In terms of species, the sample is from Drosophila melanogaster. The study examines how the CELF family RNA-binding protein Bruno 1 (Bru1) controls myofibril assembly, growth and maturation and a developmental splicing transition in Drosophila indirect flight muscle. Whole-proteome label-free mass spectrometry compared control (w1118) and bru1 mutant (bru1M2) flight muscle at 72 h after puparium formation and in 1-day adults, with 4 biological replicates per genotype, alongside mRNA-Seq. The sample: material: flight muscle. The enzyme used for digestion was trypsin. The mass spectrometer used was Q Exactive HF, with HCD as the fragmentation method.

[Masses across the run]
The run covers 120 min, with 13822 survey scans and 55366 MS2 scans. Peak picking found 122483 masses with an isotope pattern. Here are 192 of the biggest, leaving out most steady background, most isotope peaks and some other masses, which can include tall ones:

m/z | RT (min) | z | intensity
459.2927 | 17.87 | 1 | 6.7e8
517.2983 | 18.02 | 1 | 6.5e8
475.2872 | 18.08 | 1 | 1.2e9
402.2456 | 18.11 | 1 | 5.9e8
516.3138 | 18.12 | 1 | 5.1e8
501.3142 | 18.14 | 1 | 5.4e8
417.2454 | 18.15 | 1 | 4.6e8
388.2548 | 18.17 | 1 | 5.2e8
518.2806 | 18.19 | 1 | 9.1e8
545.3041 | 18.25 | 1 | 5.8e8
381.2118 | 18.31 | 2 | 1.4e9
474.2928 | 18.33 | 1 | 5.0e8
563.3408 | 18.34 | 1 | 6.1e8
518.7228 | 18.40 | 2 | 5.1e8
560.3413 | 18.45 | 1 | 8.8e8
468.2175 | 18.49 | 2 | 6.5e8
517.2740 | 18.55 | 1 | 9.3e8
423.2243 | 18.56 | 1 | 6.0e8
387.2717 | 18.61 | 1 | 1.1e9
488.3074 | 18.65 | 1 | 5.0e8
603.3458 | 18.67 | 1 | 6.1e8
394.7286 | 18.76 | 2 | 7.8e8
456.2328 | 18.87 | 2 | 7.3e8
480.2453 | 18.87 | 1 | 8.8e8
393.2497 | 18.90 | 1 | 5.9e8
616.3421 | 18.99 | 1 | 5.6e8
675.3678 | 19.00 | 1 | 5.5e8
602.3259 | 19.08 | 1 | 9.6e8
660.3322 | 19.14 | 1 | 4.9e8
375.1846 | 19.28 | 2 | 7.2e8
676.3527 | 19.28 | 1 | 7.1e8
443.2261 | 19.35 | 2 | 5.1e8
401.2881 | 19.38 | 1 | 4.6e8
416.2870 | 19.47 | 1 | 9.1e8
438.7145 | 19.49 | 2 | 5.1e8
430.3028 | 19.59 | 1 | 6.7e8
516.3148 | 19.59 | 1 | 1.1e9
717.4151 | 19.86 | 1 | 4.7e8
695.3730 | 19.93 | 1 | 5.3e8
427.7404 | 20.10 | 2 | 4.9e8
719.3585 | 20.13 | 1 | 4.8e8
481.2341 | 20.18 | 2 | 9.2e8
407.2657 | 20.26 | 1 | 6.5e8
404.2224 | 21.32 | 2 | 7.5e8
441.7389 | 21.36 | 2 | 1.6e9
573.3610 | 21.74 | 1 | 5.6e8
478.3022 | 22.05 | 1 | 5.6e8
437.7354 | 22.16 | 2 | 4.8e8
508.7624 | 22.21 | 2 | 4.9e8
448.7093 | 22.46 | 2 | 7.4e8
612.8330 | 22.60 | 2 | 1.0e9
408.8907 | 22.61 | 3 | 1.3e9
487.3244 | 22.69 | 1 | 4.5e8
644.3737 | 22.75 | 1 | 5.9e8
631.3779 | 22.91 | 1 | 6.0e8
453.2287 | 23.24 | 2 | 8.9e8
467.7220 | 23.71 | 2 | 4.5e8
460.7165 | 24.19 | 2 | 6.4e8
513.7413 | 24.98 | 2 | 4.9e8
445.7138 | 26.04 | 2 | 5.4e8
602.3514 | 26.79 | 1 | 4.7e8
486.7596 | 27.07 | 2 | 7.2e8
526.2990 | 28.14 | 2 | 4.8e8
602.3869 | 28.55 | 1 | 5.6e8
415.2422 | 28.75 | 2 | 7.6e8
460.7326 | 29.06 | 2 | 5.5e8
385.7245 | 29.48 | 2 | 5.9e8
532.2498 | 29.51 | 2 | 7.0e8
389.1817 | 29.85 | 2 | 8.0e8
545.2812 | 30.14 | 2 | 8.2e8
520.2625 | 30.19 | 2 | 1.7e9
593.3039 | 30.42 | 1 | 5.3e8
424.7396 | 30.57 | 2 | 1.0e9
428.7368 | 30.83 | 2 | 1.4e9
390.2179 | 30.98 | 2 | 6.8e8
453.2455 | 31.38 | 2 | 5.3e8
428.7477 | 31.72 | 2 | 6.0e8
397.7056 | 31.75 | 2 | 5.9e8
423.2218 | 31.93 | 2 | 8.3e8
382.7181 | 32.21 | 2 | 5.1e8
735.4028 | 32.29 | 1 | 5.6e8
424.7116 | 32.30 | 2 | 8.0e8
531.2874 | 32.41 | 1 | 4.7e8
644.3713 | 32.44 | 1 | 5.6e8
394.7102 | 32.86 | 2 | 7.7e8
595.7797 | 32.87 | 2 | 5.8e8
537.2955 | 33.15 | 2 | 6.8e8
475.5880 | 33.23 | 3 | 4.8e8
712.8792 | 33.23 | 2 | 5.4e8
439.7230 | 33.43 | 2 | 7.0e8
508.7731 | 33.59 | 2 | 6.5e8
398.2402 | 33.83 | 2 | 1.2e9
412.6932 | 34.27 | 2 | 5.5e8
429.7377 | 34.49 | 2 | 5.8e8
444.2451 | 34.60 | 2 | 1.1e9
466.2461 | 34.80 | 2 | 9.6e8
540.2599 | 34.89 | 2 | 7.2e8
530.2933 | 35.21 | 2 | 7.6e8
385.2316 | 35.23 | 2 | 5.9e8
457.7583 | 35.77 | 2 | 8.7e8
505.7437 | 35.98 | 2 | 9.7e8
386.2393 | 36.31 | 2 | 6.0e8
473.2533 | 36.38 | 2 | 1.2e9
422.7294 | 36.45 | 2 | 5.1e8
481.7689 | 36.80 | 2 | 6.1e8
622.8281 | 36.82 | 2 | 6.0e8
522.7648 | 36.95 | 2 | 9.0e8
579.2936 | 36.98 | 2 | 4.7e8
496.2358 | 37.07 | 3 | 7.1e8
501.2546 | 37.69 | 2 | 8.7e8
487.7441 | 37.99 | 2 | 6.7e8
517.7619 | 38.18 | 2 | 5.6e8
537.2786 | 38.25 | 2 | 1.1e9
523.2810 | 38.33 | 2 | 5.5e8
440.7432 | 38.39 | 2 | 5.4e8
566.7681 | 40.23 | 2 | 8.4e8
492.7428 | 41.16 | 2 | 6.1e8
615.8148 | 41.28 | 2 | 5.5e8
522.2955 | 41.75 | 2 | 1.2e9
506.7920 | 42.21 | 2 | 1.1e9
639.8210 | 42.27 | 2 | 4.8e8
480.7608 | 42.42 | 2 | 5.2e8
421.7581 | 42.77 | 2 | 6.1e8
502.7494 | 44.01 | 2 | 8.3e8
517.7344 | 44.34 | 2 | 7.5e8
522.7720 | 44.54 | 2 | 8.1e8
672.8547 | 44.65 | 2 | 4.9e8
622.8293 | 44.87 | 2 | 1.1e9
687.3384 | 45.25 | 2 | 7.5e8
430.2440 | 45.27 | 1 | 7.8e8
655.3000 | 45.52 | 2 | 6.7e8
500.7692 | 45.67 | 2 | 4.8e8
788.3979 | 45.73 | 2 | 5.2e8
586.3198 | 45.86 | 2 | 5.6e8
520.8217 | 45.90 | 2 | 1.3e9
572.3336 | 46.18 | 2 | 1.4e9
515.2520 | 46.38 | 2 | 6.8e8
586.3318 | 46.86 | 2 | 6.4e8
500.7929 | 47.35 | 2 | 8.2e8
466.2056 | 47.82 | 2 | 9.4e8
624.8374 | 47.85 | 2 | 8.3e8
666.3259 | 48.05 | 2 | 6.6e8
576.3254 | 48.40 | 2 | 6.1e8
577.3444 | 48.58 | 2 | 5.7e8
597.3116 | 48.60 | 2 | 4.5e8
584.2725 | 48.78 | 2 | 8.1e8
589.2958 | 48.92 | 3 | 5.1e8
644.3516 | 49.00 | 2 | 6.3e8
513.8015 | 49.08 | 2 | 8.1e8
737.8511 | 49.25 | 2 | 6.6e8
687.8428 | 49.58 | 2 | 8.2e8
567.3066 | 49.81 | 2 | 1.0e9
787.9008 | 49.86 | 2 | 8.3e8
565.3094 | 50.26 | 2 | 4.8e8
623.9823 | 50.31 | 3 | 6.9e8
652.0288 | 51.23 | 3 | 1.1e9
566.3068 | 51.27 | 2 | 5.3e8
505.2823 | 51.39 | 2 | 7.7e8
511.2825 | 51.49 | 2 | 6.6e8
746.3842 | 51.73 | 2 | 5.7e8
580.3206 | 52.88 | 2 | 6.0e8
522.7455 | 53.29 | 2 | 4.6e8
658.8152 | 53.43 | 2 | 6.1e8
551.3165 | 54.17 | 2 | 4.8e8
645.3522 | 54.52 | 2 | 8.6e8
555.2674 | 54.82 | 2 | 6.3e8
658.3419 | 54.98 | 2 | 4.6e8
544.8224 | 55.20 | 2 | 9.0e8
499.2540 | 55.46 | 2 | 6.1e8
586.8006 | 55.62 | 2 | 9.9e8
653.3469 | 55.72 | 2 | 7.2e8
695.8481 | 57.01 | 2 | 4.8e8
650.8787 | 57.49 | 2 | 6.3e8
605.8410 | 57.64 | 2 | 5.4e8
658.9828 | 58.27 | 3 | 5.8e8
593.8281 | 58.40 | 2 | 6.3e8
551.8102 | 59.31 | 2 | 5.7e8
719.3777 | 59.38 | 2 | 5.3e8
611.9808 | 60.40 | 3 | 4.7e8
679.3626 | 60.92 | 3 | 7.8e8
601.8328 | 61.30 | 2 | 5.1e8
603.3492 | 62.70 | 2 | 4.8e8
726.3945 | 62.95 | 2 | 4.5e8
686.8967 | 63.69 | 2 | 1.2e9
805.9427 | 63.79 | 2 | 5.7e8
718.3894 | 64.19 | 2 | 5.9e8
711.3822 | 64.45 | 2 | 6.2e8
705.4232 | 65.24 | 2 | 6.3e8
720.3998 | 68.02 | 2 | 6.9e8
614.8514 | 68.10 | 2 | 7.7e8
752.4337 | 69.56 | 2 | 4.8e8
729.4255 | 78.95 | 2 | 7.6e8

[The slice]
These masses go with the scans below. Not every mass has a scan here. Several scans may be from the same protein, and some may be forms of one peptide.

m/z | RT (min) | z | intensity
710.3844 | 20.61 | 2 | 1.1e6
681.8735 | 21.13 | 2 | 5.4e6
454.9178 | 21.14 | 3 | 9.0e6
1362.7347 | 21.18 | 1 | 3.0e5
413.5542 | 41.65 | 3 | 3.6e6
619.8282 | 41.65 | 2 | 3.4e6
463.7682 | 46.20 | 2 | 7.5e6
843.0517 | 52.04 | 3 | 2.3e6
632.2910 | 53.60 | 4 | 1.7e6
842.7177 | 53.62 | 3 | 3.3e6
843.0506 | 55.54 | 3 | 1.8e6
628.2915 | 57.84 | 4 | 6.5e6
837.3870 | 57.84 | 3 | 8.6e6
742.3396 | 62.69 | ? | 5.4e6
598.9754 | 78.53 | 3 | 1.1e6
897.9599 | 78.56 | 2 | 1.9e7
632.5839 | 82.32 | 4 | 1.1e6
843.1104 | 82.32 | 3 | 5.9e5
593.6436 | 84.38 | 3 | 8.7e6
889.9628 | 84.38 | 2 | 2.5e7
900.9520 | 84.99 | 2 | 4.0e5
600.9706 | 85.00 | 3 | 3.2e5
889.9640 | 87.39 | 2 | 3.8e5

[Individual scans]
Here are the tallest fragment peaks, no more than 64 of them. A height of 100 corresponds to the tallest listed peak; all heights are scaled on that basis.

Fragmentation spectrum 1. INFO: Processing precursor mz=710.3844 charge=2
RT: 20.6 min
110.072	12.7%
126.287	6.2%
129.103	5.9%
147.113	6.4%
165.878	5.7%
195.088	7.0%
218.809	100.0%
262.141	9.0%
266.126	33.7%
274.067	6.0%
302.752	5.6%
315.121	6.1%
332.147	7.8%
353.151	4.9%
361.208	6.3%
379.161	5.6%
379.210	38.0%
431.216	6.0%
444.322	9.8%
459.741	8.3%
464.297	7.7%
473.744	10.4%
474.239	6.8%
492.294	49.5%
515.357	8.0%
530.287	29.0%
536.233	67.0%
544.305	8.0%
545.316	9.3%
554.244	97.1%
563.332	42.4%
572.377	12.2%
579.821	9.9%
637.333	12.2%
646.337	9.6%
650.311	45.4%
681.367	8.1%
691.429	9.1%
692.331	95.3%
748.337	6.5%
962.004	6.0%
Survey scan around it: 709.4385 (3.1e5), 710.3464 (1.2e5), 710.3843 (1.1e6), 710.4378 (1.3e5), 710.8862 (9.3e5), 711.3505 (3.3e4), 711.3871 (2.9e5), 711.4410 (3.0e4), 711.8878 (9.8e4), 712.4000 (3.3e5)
What each peak is: y1 147.113 | y2 262.141 | y3 361.208 | b2 332.147 | b3 431.216 | b4 544.305 | b5 681.367 | b7 2+ 473.744 | b8 2+ 530.287 | b9 2+ 579.821 | b10 2+ 637.333 | y1-H2O 129.103 | imm. H 110.072
Suggested sequence: H(cam)HVLHHQLVDK
How sure: moderate
Alternative assignments: HH(cam)VLHHQLVDK (very weak)
Source protein: 2-oxoglutarate dehydrogenase, mitochondrial (Ogdh1, A8JNU6)

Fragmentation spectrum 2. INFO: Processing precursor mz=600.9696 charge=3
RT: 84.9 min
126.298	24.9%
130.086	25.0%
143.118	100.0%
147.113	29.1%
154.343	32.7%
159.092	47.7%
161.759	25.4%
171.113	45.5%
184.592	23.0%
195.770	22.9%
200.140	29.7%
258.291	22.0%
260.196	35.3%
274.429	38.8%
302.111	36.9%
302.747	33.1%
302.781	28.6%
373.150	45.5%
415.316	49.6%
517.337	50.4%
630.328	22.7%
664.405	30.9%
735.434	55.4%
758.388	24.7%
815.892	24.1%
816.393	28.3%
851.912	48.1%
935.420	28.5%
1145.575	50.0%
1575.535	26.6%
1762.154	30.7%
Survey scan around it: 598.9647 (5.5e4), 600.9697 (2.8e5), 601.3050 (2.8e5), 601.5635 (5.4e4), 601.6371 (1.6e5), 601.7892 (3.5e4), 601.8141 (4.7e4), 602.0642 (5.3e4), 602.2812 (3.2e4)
What each peak is: y1 147.113 | y2 260.196 | y5 517.337 | y6 664.405 | y7 735.434 | y11 1145.575 | y14 2+ 758.388 | y15 2+ 815.892 | b2 171.113 | b9 935.420 | y1-NH3 130.086 | a2 143.118 | internal-DW 302.111 | internal-ADW 373.150 | imm. W 159.092 | y15 2+ isotope 816.393
Suggested sequence: VADWALGEAMAFGSLLK, carrying a sodium ion in place of a proton (+21.982 Da) at an undetermined site
How sure: strong
Source protein: 2-oxoglutarate dehydrogenase, mitochondrial (Ogdh1, A8JNU6)

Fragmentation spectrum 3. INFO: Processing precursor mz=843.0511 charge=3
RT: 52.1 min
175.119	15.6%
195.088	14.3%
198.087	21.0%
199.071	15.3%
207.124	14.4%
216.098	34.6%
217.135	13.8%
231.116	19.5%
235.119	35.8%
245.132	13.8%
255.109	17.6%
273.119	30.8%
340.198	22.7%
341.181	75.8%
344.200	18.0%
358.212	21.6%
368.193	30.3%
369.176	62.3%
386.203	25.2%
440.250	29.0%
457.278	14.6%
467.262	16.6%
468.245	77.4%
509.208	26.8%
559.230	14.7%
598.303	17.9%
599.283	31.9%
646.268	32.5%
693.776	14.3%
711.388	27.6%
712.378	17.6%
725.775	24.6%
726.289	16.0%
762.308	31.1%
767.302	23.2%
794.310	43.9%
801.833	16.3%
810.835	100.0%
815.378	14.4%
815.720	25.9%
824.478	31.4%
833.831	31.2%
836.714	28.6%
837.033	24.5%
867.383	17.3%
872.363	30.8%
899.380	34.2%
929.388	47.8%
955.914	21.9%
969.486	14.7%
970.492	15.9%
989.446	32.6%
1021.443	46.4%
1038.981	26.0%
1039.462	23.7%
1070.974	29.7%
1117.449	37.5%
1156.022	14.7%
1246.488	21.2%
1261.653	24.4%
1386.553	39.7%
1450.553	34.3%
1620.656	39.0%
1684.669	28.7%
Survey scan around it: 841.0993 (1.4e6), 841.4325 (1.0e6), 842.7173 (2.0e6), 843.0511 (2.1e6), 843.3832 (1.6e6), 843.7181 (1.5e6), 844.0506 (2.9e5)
What each peak is: y1 175.119 | y4 509.208 | y4 2+ 255.109 | y5 646.268 | y7 872.363 | y8 929.388 | y10 1117.449 | y10 2+ 559.230 | y11 1246.488 | y13 1450.553 | y13 2+ 725.775 | y14 2+ 794.310 | y15 1684.669 | y16 2+ 899.380 | y17 2+ 955.914 | y18 2+ 1021.443 | y19 2+ 1070.974 | y21 2+ 1156.022 | b2 216.098 | b3 273.119 | b4 386.203 | y13-CH4SO 1386.553 | y13-CH4SO 2+ 693.776 | y14-CH4SO 2+ 762.308 | y15-CH4SO 1620.656 | y15-H2O 2+ 833.831 | b2-H2O 198.087 | b2-NH3 199.071 | b4-H2O 368.193 | b4-NH3 369.176 | b5-H2O 467.262 | b5-NH3 468.245 | b6-H2O 598.303 | b6-NH3 599.283 | b7-H2O 711.388 | b7-NH3 712.378 | b8-H2O 824.478 | p-H2O 3+ 836.714 | p-NH3 3+ 837.033 | internal-HG 195.088 | internal-PH-CO 207.124 | internal-ML-CO 217.135 | internal-VM 231.116 | internal-PH 235.119 | internal-ML 245.132 | internal-LVM 344.200
Suggested sequence: QSGLVMLLPHGM(ox)EGMGPEHSSC(cam)R as its M+1 isotope
How sure: very strong
Source protein: 2-oxoglutarate dehydrogenase, mitochondrial (Ogdh1, A8JNU6)

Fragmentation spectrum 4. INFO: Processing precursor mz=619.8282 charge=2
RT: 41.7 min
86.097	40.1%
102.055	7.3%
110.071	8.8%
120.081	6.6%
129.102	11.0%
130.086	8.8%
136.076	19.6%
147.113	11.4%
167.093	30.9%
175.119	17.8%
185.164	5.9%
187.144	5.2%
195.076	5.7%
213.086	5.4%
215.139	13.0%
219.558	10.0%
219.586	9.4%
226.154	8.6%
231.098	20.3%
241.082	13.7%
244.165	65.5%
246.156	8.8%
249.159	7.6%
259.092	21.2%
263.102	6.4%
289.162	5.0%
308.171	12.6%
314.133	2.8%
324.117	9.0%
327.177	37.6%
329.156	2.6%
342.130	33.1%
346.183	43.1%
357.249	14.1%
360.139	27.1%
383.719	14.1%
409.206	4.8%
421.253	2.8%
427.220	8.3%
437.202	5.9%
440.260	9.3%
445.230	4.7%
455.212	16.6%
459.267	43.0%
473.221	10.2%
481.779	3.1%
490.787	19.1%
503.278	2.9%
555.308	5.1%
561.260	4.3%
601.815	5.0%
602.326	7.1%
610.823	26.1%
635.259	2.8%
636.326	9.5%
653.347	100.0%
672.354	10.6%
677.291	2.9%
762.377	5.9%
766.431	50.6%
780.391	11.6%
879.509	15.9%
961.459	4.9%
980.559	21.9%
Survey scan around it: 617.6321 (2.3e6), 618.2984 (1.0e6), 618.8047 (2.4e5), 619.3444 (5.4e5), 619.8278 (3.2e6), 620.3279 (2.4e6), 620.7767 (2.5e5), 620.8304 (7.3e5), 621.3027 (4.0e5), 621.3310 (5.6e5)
What each peak is: y1 175.119 | y2 289.162 | y3 346.183 | y4 459.267 | y5 653.347 | y5 2+ 327.177 | y6 766.431 | y6 2+ 383.719 | y7 879.509 | y7 2+ 440.260 | y8 980.559 | y8 2+ 490.787 | y9 2+ 555.308 | b2 259.092 | b3 360.139 | b4 473.221 | b6 780.391 | y3-NH3 329.156 | y5-NH3 636.326 | y8-H2O 2+ 481.779 | b2-H2O 241.082 | b3-H2O 342.130 | b4-H2O 455.212 | b6-H2O 762.377 | a1 102.055 | a2 231.098 | a4 445.230 | p-H2O 2+ 610.823 | internal-TL-CO 187.144 | internal-TL 215.139 | internal-IH(cam) 308.171 | internal-LIH(cam) 421.253 | imm. L/I 86.097 | imm. H 110.071
Suggested sequence: EETLIH(cam)IGNR
How sure: strong
Source protein: 2-oxoglutarate dehydrogenase, mitochondrial (Ogdh1, A8JNU6)

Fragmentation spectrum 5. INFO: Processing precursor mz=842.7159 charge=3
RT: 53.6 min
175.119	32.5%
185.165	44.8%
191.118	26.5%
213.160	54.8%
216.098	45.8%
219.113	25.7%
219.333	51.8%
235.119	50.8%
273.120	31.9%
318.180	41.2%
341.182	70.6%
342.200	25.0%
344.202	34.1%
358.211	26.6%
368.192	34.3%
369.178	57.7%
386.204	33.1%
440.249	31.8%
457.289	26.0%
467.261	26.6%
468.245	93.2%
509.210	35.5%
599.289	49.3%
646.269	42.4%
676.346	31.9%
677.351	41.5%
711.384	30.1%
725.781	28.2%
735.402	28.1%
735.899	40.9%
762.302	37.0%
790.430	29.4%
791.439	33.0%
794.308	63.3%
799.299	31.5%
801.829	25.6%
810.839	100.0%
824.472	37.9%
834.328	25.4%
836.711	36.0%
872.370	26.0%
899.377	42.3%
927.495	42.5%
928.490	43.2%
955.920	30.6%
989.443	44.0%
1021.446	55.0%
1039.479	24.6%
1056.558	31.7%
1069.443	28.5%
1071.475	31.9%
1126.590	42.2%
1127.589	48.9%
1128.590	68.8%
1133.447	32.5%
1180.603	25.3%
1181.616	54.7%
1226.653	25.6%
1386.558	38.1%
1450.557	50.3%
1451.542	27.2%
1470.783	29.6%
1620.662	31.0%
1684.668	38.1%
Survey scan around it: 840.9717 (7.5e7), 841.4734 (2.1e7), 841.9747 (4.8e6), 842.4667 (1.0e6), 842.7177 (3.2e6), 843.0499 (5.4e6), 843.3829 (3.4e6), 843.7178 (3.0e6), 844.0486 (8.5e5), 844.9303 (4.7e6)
What each peak is: y1 175.119 | y4 509.210 | y5 646.269 | y7 872.370 | y10 1133.447 | y13 1450.557 | y13 2+ 725.781 | y14 2+ 794.308 | y15 1684.668 | y16 2+ 899.377 | y17 2+ 955.920 | y18 2+ 1021.446 | b2 216.098 | b3 273.120 | b4 386.204 | y10-CH4SO 1069.443 | y13-CH4SO 1386.558 | y15-CH4SO 1620.662 | y15-NH3 2+ 834.328 | y18-CH4SO 2+ 989.443 | b4-H2O 368.192 | b4-NH3 369.178 | b5-H2O 467.261 | b5-NH3 468.245 | b6-NH3 599.289 | b7-H2O 711.384 | b8-H2O 824.472 | a4 358.211 | p-H2O 3+ 836.711 | internal-LVM 344.202
Suggested sequence: QSGLVMLLPHGMEGM(ox)GPEHSSC(cam)R
How sure: very strong
Source protein: 2-oxoglutarate dehydrogenase, mitochondrial (Ogdh1, A8JNU6)

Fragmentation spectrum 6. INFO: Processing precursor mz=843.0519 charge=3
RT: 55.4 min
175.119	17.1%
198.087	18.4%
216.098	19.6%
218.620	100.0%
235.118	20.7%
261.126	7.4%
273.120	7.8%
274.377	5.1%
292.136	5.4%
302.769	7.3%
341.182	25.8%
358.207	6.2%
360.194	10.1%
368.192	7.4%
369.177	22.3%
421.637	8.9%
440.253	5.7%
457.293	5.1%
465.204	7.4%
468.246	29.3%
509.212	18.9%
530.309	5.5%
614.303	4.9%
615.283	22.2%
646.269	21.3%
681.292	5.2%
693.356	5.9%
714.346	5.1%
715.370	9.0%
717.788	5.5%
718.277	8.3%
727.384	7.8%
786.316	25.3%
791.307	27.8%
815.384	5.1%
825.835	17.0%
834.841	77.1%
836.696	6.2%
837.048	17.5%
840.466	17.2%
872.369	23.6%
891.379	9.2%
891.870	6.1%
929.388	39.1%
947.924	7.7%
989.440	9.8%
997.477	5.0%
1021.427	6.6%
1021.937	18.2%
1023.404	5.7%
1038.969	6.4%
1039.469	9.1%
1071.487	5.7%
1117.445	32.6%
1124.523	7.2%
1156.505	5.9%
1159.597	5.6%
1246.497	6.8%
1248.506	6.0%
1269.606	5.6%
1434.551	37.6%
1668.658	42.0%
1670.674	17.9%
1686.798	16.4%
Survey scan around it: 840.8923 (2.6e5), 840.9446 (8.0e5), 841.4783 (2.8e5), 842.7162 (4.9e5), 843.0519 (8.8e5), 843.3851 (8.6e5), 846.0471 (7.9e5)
What each peak is: y1 175.119 | y4 509.212 | y5 646.269 | y7 872.369 | y8 929.388 | y8 2+ 465.204 | y10 1117.445 | y11 1246.497 | y13 1434.551 | y13 2+ 717.788 | y14 2+ 786.316 | y15 1668.658 | y15 2+ 834.841 | y16 2+ 891.379 | y17 2+ 947.924 | y18 2+ 1021.427 | b2 216.098 | b3 273.120 | y15-H2O 2+ 825.835 | y18-CH4SO 2+ 989.440 | b2-H2O 198.087 | b4-H2O 368.192 | b4-NH3 369.177 | b5-NH3 468.246 | b6-H2O 614.303 | b6-NH3 615.283 | b7-H2O 727.384 | b8-H2O 840.466 | p-NH3 3+ 837.048 | internal-PH 235.118 | internal-M(ox)L 261.126 | internal-LVM(ox) 360.194 | y18 2+ isotope 1021.937
Suggested sequence: QSGLVM(ox)LLPHGMEGMGPEHSSC(cam)R as its M+1 isotope
How sure: very strong
Source protein: 2-oxoglutarate dehydrogenase, mitochondrial (Ogdh1, A8JNU6)

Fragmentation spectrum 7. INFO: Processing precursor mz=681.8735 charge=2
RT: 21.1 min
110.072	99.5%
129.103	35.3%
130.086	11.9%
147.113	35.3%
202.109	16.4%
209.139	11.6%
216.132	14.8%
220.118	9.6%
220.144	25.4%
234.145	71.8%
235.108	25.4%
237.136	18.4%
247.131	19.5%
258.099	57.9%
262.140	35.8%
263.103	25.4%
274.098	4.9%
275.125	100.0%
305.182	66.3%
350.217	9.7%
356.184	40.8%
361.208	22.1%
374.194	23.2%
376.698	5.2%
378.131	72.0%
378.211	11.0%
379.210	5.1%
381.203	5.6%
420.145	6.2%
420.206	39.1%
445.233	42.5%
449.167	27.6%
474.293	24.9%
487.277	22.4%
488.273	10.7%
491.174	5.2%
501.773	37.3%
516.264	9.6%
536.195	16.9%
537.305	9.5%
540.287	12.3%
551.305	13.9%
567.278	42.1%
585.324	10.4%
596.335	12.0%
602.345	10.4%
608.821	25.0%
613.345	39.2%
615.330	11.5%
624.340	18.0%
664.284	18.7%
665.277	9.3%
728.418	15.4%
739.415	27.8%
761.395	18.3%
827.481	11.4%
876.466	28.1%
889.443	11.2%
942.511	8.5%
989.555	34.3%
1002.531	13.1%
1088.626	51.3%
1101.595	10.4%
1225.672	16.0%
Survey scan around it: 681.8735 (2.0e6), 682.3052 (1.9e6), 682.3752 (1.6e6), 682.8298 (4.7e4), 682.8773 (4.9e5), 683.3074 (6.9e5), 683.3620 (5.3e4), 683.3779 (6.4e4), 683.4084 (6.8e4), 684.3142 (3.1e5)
What each peak is: y1 147.113 | y2 262.140 | y3 361.208 | y4 474.293 | y5 602.345 | y6 739.415 | y7 876.466 | y8 989.555 | y9 1088.626 | y10 1225.672 | y10 2+ 613.345 | b2 275.125 | b3 374.194 | b4 487.277 | b5 624.340 | b6 761.395 | b6 2+ 381.203 | b7 889.443 | b7 2+ 445.233 | b8 1002.531 | b8 2+ 501.773 | b9 1101.595 | b9 2+ 551.305 | b10 2+ 608.821 | y1-H2O 129.103 | y1-NH3 130.086 | y5-NH3 585.324 | b3-H2O 356.184 | a2 247.131 | internal-HV-CO 209.139 | internal-HV 237.136 | internal-HVL 350.217 | internal-HQL 379.210 | imm. H 110.072
Suggested sequence: HHVLHHQLVDK
How sure: very strong
Source protein: 2-oxoglutarate dehydrogenase, mitochondrial (Ogdh1, A8JNU6)

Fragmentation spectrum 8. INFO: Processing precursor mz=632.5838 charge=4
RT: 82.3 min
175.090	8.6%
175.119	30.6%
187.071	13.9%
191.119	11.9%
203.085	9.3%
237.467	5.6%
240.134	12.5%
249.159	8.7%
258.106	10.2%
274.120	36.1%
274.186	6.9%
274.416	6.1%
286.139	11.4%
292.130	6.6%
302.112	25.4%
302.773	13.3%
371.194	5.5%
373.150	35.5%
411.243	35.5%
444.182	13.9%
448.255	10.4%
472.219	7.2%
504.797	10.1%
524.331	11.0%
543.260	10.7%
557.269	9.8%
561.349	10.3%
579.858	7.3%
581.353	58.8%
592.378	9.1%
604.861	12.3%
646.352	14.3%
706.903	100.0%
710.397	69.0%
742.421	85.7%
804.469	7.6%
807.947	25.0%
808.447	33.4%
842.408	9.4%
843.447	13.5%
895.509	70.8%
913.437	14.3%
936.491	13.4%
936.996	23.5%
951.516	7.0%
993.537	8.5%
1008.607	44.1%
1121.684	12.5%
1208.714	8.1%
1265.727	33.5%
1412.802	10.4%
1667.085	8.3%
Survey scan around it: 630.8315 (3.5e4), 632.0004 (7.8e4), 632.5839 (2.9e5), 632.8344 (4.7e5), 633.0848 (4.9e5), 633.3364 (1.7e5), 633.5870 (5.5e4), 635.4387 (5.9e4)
What each peak is: y1 175.119 | y2 274.186 | y3 411.243 | y4 524.331 | y5 581.353 | y6 710.397 | y6 3+ 237.467 | y7 895.509 | y7 2+ 448.255 | y8 1008.607 | y8 2+ 504.797 | y9 1121.684 | y9 2+ 561.349 | y10 1208.714 | y10 2+ 604.861 | y11 1265.727 | y12 1412.802 | y12 2+ 706.903 | y13 2+ 742.421 | y14 2+ 807.947 | y15 2+ 843.447 | y17 2+ 936.491 | b3 286.139 | b4 472.219 | b5 543.260 | b8 842.408 | b9 913.437 | internal-AM-CO 175.090 | internal-AD 187.071 | internal-AM 203.085 | internal-GEA 258.106 | internal-AMA 274.120 | internal-FGS 292.130 | internal-DW 302.112 | internal-ALGE 371.194 | internal-ADW 373.150 | y14 2+ isotope 808.447 | y17 2+ isotope 936.996
Suggested sequence: VADWALGEAMAFGSLLK(cam)EGIHVR
How sure: strong
Source protein: 2-oxoglutarate dehydrogenase, mitochondrial (Ogdh1, A8JNU6)

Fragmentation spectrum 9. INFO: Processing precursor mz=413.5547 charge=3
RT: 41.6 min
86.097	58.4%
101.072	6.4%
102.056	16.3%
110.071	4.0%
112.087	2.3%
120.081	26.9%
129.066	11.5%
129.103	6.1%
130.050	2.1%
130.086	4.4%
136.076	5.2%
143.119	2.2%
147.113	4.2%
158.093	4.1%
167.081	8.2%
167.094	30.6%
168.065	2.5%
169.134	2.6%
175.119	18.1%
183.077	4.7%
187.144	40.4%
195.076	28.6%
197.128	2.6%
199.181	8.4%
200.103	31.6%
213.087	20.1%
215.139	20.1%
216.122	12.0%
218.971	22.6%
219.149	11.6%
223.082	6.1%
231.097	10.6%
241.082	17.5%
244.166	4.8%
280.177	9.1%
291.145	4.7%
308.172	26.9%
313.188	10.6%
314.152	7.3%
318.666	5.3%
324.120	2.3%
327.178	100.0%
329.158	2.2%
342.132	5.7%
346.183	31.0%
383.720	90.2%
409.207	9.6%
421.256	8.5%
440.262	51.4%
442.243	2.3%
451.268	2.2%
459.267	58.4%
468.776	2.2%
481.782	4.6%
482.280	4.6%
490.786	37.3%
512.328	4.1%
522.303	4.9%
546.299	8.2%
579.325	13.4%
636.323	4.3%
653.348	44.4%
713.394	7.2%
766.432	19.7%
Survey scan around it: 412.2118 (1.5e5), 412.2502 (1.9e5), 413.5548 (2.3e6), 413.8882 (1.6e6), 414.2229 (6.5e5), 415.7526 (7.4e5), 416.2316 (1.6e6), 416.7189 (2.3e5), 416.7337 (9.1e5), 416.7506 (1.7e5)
Same neutral mass as scan 4, at another charge and at about the same time. The peaks in common include that scan's y3, y4, y5, y5 2+, y6, y6 2+, y7 2+ and y8 2+.
What each peak is: y1 175.119 | y3 346.183 | y4 459.267 | y5 653.348 | y5 2+ 327.178 | y6 766.432 | y6 2+ 383.720 | y7 2+ 440.262 | y8 2+ 490.786 | y1-NH3 158.093 | y3-NH3 329.158 | y4-NH3 442.243 | y5-NH3 636.323 | y5-NH3 2+ 318.666 | y8-H2O 2+ 481.782 | y9-H2O 2+ 546.299 | b2-H2O 241.082 | b3-H2O 342.132 | a1 102.056 | a2 231.097 | internal-TL-CO 187.144 | internal-TL-H2O 197.128 | internal-TL 215.139 | internal-IH(cam)-CO 280.177 | internal-IH(cam) 308.172 | internal-LIH(cam) 421.256 | internal-TLIH(cam) 522.303 | imm. L/I 86.097 | imm. H 110.071 | imm. R-NH3 112.087 | y8-H2O 2+ isotope 482.280
Suggested sequence: EETLIH(cam)IGNR
How sure: strong
Source protein: 2-oxoglutarate dehydrogenase, mitochondrial (Ogdh1, A8JNU6)

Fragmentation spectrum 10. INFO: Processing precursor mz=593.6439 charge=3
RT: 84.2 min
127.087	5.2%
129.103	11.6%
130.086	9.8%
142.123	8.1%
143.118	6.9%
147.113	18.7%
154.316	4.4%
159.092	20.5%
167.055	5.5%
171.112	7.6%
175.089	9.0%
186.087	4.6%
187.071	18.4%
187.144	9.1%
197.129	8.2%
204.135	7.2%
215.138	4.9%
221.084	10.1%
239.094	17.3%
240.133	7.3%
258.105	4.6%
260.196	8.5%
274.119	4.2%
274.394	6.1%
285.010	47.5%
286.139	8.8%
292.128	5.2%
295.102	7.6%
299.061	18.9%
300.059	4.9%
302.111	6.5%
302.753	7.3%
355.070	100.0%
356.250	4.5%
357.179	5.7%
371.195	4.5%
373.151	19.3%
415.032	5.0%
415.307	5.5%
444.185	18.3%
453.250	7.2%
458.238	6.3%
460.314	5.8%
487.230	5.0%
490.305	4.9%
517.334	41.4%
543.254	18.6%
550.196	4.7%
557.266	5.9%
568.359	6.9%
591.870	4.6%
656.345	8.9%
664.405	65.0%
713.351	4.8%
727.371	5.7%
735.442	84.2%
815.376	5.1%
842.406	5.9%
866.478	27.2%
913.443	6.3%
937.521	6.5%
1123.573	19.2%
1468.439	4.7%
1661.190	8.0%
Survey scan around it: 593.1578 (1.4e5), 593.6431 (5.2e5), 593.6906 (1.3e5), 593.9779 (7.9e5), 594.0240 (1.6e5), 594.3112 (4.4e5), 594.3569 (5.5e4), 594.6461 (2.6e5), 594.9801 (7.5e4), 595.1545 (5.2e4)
Compared with scan 2, the neutral mass is about 21.98 Da lighter. Recurring here: that scan's b2, y1, y2, y5, y6 and y7. Moved by the same mass: that scan's b9 to 913.443, y11 to 1123.573.
What each peak is: y1 147.113 | y2 260.196 | y3 2+ 187.144 | y4 460.314 | y5 517.334 | y6 664.405 | y7 735.442 | y8 866.478 | y9 937.521 | y11 1123.573 | b2 171.112 | b3 286.139 | b5 543.254 | b6 656.345 | b7 713.351 | b8 842.406 | b9 913.443 | y1-H2O 129.103 | y1-NH3 130.086 | y3-NH3 356.250 | a2 143.118 | internal-AD 187.071 | internal-AMA 274.119 | internal-FGS 292.128 | internal-DW 302.111 | internal-ALGE 371.195 | internal-ADW 373.151 | internal-ADWA 444.185 | imm. W 159.092
Suggested sequence: VADWALGEAMAFGSLLK
How sure: very strong
Source protein: 2-oxoglutarate dehydrogenase, mitochondrial (Ogdh1, A8JNU6)

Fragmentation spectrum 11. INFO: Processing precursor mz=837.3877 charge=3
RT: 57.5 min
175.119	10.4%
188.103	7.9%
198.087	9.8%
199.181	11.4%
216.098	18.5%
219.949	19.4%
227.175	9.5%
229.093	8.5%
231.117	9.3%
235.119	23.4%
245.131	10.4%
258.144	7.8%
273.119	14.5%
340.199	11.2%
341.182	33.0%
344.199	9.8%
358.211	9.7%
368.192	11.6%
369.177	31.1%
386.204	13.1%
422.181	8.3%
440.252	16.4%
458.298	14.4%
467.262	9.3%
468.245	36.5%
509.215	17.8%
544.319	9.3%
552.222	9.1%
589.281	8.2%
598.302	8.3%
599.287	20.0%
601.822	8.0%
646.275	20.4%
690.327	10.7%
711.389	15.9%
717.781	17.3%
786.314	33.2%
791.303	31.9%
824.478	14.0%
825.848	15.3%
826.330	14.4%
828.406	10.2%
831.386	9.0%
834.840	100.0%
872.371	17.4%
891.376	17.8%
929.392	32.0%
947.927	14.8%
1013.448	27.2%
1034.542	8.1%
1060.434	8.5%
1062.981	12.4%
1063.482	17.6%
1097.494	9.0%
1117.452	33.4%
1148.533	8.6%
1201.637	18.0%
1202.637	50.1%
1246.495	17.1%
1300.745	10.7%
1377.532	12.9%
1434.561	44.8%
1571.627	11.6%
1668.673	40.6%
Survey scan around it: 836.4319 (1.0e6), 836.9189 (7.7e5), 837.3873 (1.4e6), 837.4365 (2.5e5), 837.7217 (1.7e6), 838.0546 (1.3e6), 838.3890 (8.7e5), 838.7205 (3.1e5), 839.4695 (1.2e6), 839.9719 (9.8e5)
Against scan 5, the neutral mass is about 15.98 Da lighter. Recurring here: that scan's b2, b3, b4, y1, y4, y5 and y7. Shifted by that mass, divided by the ion's charge: that scan's y10 to 1117.452, y13 to 1434.561, y13 2+ to 717.781, y14 2+ to 786.314, y15 to 1668.673.
What each peak is: y1 175.119 | y3 422.181 | y4 509.215 | y5 646.275 | y7 872.371 | y8 929.392 | y9 1060.434 | y10 1117.452 | y11 1246.495 | y12 1377.532 | y13 1434.561 | y13 2+ 717.781 | y14 1571.627 | y14 2+ 786.314 | y15 1668.673 | y15 2+ 834.840 | y16 2+ 891.376 | y17 2+ 947.927 | y18 2+ 1013.448 | y19 2+ 1062.981 | b2 216.098 | b3 273.119 | b4 386.204 | y15-NH3 2+ 826.330 | b2-H2O 198.087 | b4-H2O 368.192 | b4-NH3 369.177 | b5-H2O 467.262 | b5-NH3 468.245 | b6-H2O 598.302 | b6-NH3 599.287 | b7-H2O 711.389 | b8-H2O 824.478 | a2 188.103 | a4 358.211 | p-H2O 3+ 831.386 | internal-LL-CO 199.181 | internal-LL 227.175 | internal-VM 231.117 | internal-PH 235.119 | internal-ML 245.131 | internal-SGL 258.144 | internal-LVM 344.199 | internal-PHGME 552.222 | y19 2+ isotope 1063.482
Suggested sequence: QSGLVMLLPHGMEGMGPEHSSC(cam)R
How sure: very strong
Source protein: 2-oxoglutarate dehydrogenase, mitochondrial (Ogdh1, A8JNU6)

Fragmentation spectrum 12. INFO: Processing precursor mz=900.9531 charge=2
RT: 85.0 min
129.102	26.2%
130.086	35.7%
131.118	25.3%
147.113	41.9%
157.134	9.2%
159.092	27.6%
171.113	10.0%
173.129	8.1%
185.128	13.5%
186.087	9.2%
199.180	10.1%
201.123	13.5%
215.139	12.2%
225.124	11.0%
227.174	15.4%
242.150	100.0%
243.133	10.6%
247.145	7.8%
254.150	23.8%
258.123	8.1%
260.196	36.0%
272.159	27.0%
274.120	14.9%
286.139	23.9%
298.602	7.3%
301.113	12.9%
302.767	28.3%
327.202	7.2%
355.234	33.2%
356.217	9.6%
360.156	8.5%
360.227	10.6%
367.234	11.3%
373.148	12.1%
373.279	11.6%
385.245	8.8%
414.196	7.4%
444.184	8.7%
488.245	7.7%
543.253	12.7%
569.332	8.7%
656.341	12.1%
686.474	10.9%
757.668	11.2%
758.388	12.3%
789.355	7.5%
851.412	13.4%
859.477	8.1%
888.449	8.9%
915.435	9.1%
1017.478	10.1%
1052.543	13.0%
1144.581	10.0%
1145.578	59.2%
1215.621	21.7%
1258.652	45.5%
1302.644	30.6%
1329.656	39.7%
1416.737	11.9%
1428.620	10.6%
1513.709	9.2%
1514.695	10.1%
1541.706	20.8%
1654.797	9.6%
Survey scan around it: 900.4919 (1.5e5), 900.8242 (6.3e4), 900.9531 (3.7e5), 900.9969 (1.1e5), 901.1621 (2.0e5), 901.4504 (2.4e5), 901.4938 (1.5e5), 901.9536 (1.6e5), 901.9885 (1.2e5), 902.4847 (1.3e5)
The same neutral mass as scan 2, at another charge and at about the same time. Shared peaks include scan 2's b2, y1, y2, y11 and y14 2+.
What each peak is: y1 147.113 | y2 260.196 | y3 373.279 | y11 1145.578 | y12 1258.652 | y14 2+ 758.388 | y16 2+ 851.412 | b2 171.113 | b3 286.139 | b5 543.253 | b6 656.341 | b14 1428.620 | b15 1541.706 | b16 1654.797 | y1-H2O 129.102 | y1-NH3 130.086 | a15 1513.709 | internal-ALG 242.150 | internal-AMA 274.120 | internal-ADW 373.148 | internal-ADWA 444.184 | imm. W 159.092
Suggested sequence: VADWALGEAMAFGSLLK and a sodium ion in place of a proton (+21.982 Da), position not fixed by the fragments
How sure: strong
Source protein: 2-oxoglutarate dehydrogenase, mitochondrial (Ogdh1, A8JNU6)

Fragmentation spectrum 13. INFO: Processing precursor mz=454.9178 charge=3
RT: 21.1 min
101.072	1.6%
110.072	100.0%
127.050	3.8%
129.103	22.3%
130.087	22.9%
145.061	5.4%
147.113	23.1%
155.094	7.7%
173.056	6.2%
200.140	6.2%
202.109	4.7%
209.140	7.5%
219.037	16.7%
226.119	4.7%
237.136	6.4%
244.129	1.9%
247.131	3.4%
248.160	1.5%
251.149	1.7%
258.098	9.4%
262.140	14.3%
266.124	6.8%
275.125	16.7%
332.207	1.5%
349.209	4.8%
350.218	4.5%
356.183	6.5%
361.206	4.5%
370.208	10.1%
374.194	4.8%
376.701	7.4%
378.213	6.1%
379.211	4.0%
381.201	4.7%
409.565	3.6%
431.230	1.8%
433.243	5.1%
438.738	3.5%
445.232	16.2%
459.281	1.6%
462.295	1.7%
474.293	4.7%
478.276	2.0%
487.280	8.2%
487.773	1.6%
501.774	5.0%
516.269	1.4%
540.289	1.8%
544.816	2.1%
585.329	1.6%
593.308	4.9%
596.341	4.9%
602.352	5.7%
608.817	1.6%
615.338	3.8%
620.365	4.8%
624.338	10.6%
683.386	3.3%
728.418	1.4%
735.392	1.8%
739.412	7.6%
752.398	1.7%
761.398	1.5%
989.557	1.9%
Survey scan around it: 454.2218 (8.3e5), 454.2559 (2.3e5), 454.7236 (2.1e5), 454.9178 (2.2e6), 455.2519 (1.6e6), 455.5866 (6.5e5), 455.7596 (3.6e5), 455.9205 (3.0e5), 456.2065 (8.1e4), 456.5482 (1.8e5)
Same neutral mass as scan 7, at another charge and at about the same time. The peaks in common include that scan's b10 2+, y1, y2, y3, y4, y5, y6 and y8.
What each peak is: y1 147.113 | y2 262.140 | y3 361.206 | y4 474.293 | y5 602.352 | y6 739.412 | y6 2+ 370.208 | y7 2+ 438.738 | y8 989.557 | y9 2+ 544.816 | b2 275.125 | b3 374.194 | b4 487.280 | b5 624.338 | b6 761.398 | b6 2+ 381.201 | b7 2+ 445.232 | b8 2+ 501.774 | b10 2+ 608.817 | y1-H2O 129.103 | y1-NH3 130.087 | y2-H2O 244.129 | y5-NH3 585.329 | b3-H2O 356.183 | a2 247.131 | a4 459.281 | a5 596.341 | internal-HV-CO 209.140 | internal-HV 237.136 | internal-LH 251.149 | internal-HQ 266.124 | internal-HVL 350.218 | internal-HQL 379.211 | internal-HQLV 478.276 | internal-LHHQ 516.269 | imm. Q 101.072 | imm. H 110.072
Suggested sequence: HHVLHHQLVDK
How sure: very strong
Source protein: 2-oxoglutarate dehydrogenase, mitochondrial (Ogdh1, A8JNU6)
Likely co-fragmented peptide: DGDGTITTK [z=2] - b2 173.056 | y2 248.160 | y3 349.209 | y4 462.295 | y6 620.365 | y7 735.392

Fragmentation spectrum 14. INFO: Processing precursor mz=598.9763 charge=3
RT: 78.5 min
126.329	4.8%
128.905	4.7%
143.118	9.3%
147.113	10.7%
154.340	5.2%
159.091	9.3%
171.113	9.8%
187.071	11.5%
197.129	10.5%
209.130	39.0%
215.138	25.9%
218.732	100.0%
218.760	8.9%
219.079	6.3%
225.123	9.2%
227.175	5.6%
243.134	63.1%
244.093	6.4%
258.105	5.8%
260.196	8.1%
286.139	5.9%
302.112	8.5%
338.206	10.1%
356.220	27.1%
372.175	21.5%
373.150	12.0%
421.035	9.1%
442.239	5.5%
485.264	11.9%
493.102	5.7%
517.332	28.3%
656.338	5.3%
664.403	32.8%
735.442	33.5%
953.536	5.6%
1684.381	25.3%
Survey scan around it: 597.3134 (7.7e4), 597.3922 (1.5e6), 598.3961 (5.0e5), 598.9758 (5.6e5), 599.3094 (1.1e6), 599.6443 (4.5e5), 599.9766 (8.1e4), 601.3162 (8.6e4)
Against scan 10, this peptide measures about 16.00 Da heavier. The peaks in common include that scan's b2, b3, b6, y1, y2, y5, y6 and y7.
What each peak is: y1 147.113 | y2 260.196 | y5 517.332 | y6 664.403 | y7 735.442 | b2 171.113 | b3 286.139 | b6 656.338 | a2 143.118 | internal-ADW 373.150 | imm. W 159.091
Suggested sequence: VADWALGEAM(ox)AFGSLLK
How sure: very strong
Source protein: 2-oxoglutarate dehydrogenase, mitochondrial (Ogdh1, A8JNU6)

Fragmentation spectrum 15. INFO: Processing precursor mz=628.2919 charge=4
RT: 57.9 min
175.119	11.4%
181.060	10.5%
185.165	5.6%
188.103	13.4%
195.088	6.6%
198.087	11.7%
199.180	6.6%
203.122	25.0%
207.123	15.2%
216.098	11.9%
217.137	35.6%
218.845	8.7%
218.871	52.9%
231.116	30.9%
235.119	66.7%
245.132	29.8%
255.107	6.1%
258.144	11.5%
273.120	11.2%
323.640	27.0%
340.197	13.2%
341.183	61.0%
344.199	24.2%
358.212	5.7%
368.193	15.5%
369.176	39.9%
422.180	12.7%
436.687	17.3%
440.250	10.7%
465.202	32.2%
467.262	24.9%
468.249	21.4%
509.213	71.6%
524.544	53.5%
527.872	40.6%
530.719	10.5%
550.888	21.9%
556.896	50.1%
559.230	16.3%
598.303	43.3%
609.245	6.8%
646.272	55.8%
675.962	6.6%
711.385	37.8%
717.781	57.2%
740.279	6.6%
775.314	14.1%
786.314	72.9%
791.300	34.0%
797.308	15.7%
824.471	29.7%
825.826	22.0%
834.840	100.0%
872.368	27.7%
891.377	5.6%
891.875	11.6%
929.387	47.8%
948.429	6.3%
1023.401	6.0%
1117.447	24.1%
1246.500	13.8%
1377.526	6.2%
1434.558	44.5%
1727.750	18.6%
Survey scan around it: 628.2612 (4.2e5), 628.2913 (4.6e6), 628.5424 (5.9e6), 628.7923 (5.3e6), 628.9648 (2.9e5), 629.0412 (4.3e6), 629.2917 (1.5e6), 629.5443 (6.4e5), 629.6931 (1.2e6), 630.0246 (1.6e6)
The same neutral mass as scan 11, at another charge and at about the same time. Shared peaks include scan 11's y10, y11, y12, y13, y13 2+, y14 2+, y15 2+ and y16 2+.
What each peak is: y1 175.119 | y3 422.180 | y4 509.213 | y4 2+ 255.107 | y5 646.272 | y5 2+ 323.640 | y6 775.314 | y7 872.368 | y7 2+ 436.687 | y8 929.387 | y8 2+ 465.202 | y9 2+ 530.719 | y10 1117.447 | y10 2+ 559.230 | y11 1246.500 | y12 1377.526 | y13 1434.558 | y13 2+ 717.781 | y14 2+ 786.314 | y14 3+ 524.544 | y15 2+ 834.840 | y15 3+ 556.896 | y16 2+ 891.377 | y18 3+ 675.962 | b2 216.098 | b3 273.120 | y15-H2O 2+ 825.826 | b2-H2O 198.087 | b4-H2O 368.193 | b4-NH3 369.176 | b5-H2O 467.262 | b5-NH3 468.249 | b6-H2O 598.303 | b7-H2O 711.385 | b8-H2O 824.471 | a2 188.103 | internal-HG 195.088 | internal-VM-CO 203.122 | internal-PH-CO 207.123 | internal-ML-CO 217.137 | internal-VM 231.116 | internal-PH 235.119 | internal-ML 245.132 | internal-SGL 258.144 | internal-LVM 344.199 | internal-PHGMEG 609.245 | y16 2+ isotope 891.875
Suggested sequence: QSGLVMLLPHGMEGMGPEHSSC(cam)R
How sure: very strong
Source protein: 2-oxoglutarate dehydrogenase, mitochondrial (Ogdh1, A8JNU6)

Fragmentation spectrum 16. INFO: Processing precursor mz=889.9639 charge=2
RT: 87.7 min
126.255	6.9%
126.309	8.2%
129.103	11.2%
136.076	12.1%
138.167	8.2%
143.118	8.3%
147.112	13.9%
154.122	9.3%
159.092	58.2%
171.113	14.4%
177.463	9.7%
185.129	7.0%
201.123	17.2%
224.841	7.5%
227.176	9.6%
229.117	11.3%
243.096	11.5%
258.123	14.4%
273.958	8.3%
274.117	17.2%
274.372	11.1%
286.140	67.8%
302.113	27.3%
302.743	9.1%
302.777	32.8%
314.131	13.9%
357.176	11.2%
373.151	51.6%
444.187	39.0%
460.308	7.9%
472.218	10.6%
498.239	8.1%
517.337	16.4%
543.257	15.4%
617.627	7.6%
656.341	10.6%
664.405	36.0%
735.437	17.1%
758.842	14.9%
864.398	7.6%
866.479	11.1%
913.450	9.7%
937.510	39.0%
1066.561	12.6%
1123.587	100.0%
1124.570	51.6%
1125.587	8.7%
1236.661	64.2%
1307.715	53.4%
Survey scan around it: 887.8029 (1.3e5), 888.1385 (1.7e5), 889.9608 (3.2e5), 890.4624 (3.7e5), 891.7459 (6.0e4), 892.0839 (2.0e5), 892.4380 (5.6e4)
Same neutral mass as scan 10, in a different charge state, but 3 min later. Shared peaks include that scan's y1, y4, y5, y6, y7, y8, y9 and y11.
What each peak is: y1 147.112 | y4 460.308 | y5 517.337 | y6 664.405 | y7 735.437 | y8 866.479 | y9 937.510 | y10 1066.561 | y11 1123.587 | y12 1236.661 | y13 1307.715 | b2 171.113 | b3 286.140 | b4 472.218 | b5 543.257 | b6 656.341 | b9 913.450 | y1-H2O 129.103 | a2 143.118 | internal-AL 185.129 | internal-SL 201.123 | internal-LL 227.176 | internal-WA 258.123 | internal-DW-CO 274.117 | internal-DW 302.113 | internal-ADW 373.151 | internal-ADWA 444.187 | imm. W 159.092
Suggested sequence: VADWALGEAMAFGSLLK
How sure: very strong
Source protein: 2-oxoglutarate dehydrogenase, mitochondrial (Ogdh1, A8JNU6)

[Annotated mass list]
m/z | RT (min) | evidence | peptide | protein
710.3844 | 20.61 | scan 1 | H(cam)HVLHHQLVDK (site uncertain) | Ogdh1
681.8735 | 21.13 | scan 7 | HHVLHHQLVDK | Ogdh1
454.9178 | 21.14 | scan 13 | HHVLHHQLVDK | Ogdh1
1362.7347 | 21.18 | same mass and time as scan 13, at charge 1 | HHVLHHQLVDK | Ogdh1
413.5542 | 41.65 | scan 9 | EETLIH(cam)IGNR | Ogdh1
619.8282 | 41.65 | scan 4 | EETLIH(cam)IGNR | Ogdh1
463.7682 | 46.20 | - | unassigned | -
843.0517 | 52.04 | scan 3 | QSGLVMLLPHGM(ox)EGMGPEHSSC(cam)R as its M+1 isotope | Ogdh1
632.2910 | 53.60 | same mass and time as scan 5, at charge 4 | QSGLVMLLPHGMEGM(ox)GPEHSSC(cam)R | Ogdh1
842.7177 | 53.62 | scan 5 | QSGLVMLLPHGMEGM(ox)GPEHSSC(cam)R | Ogdh1
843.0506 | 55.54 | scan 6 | QSGLVM(ox)LLPHGMEGMGPEHSSC(cam)R as its M+1 isotope | Ogdh1
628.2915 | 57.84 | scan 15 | QSGLVMLLPHGMEGMGPEHSSC(cam)R | Ogdh1
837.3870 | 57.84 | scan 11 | QSGLVMLLPHGMEGMGPEHSSC(cam)R | Ogdh1
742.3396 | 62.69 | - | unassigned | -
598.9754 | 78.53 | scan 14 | VADWALGEAM(ox)AFGSLLK | Ogdh1
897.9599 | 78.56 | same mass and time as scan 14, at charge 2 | VADWALGEAM(ox)AFGSLLK | Ogdh1
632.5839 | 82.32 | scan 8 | VADWALGEAMAFGSLLK(cam)EGIHVR | Ogdh1
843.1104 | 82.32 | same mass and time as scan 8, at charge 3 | VADWALGEAMAFGSLLK(cam)EGIHVR | Ogdh1
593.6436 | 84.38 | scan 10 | VADWALGEAMAFGSLLK | Ogdh1
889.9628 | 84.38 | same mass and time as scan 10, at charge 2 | VADWALGEAMAFGSLLK | Ogdh1
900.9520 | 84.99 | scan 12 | VADWALGEAMAFGSLLK + a sodium ion in place of a proton (+21.982 Da) (site open) | Ogdh1
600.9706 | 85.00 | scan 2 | VADWALGEAMAFGSLLK plus a sodium ion in place of a proton (+21.982 Da), site not determined | Ogdh1
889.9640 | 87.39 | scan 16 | VADWALGEAMAFGSLLK | Ogdh1

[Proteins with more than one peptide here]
- Scans 1, 2, 3, 4, 5, 6, 7, 8, 9, 10, 11, 12, 13, 14, 15 and 16: 5 peptides of 2-oxoglutarate dehydrogenase, mitochondrial (Ogdh1, A8JNU6). These scans cover residues 602-611, 643-665, 680-690 and 765-787 of its 1105 residues.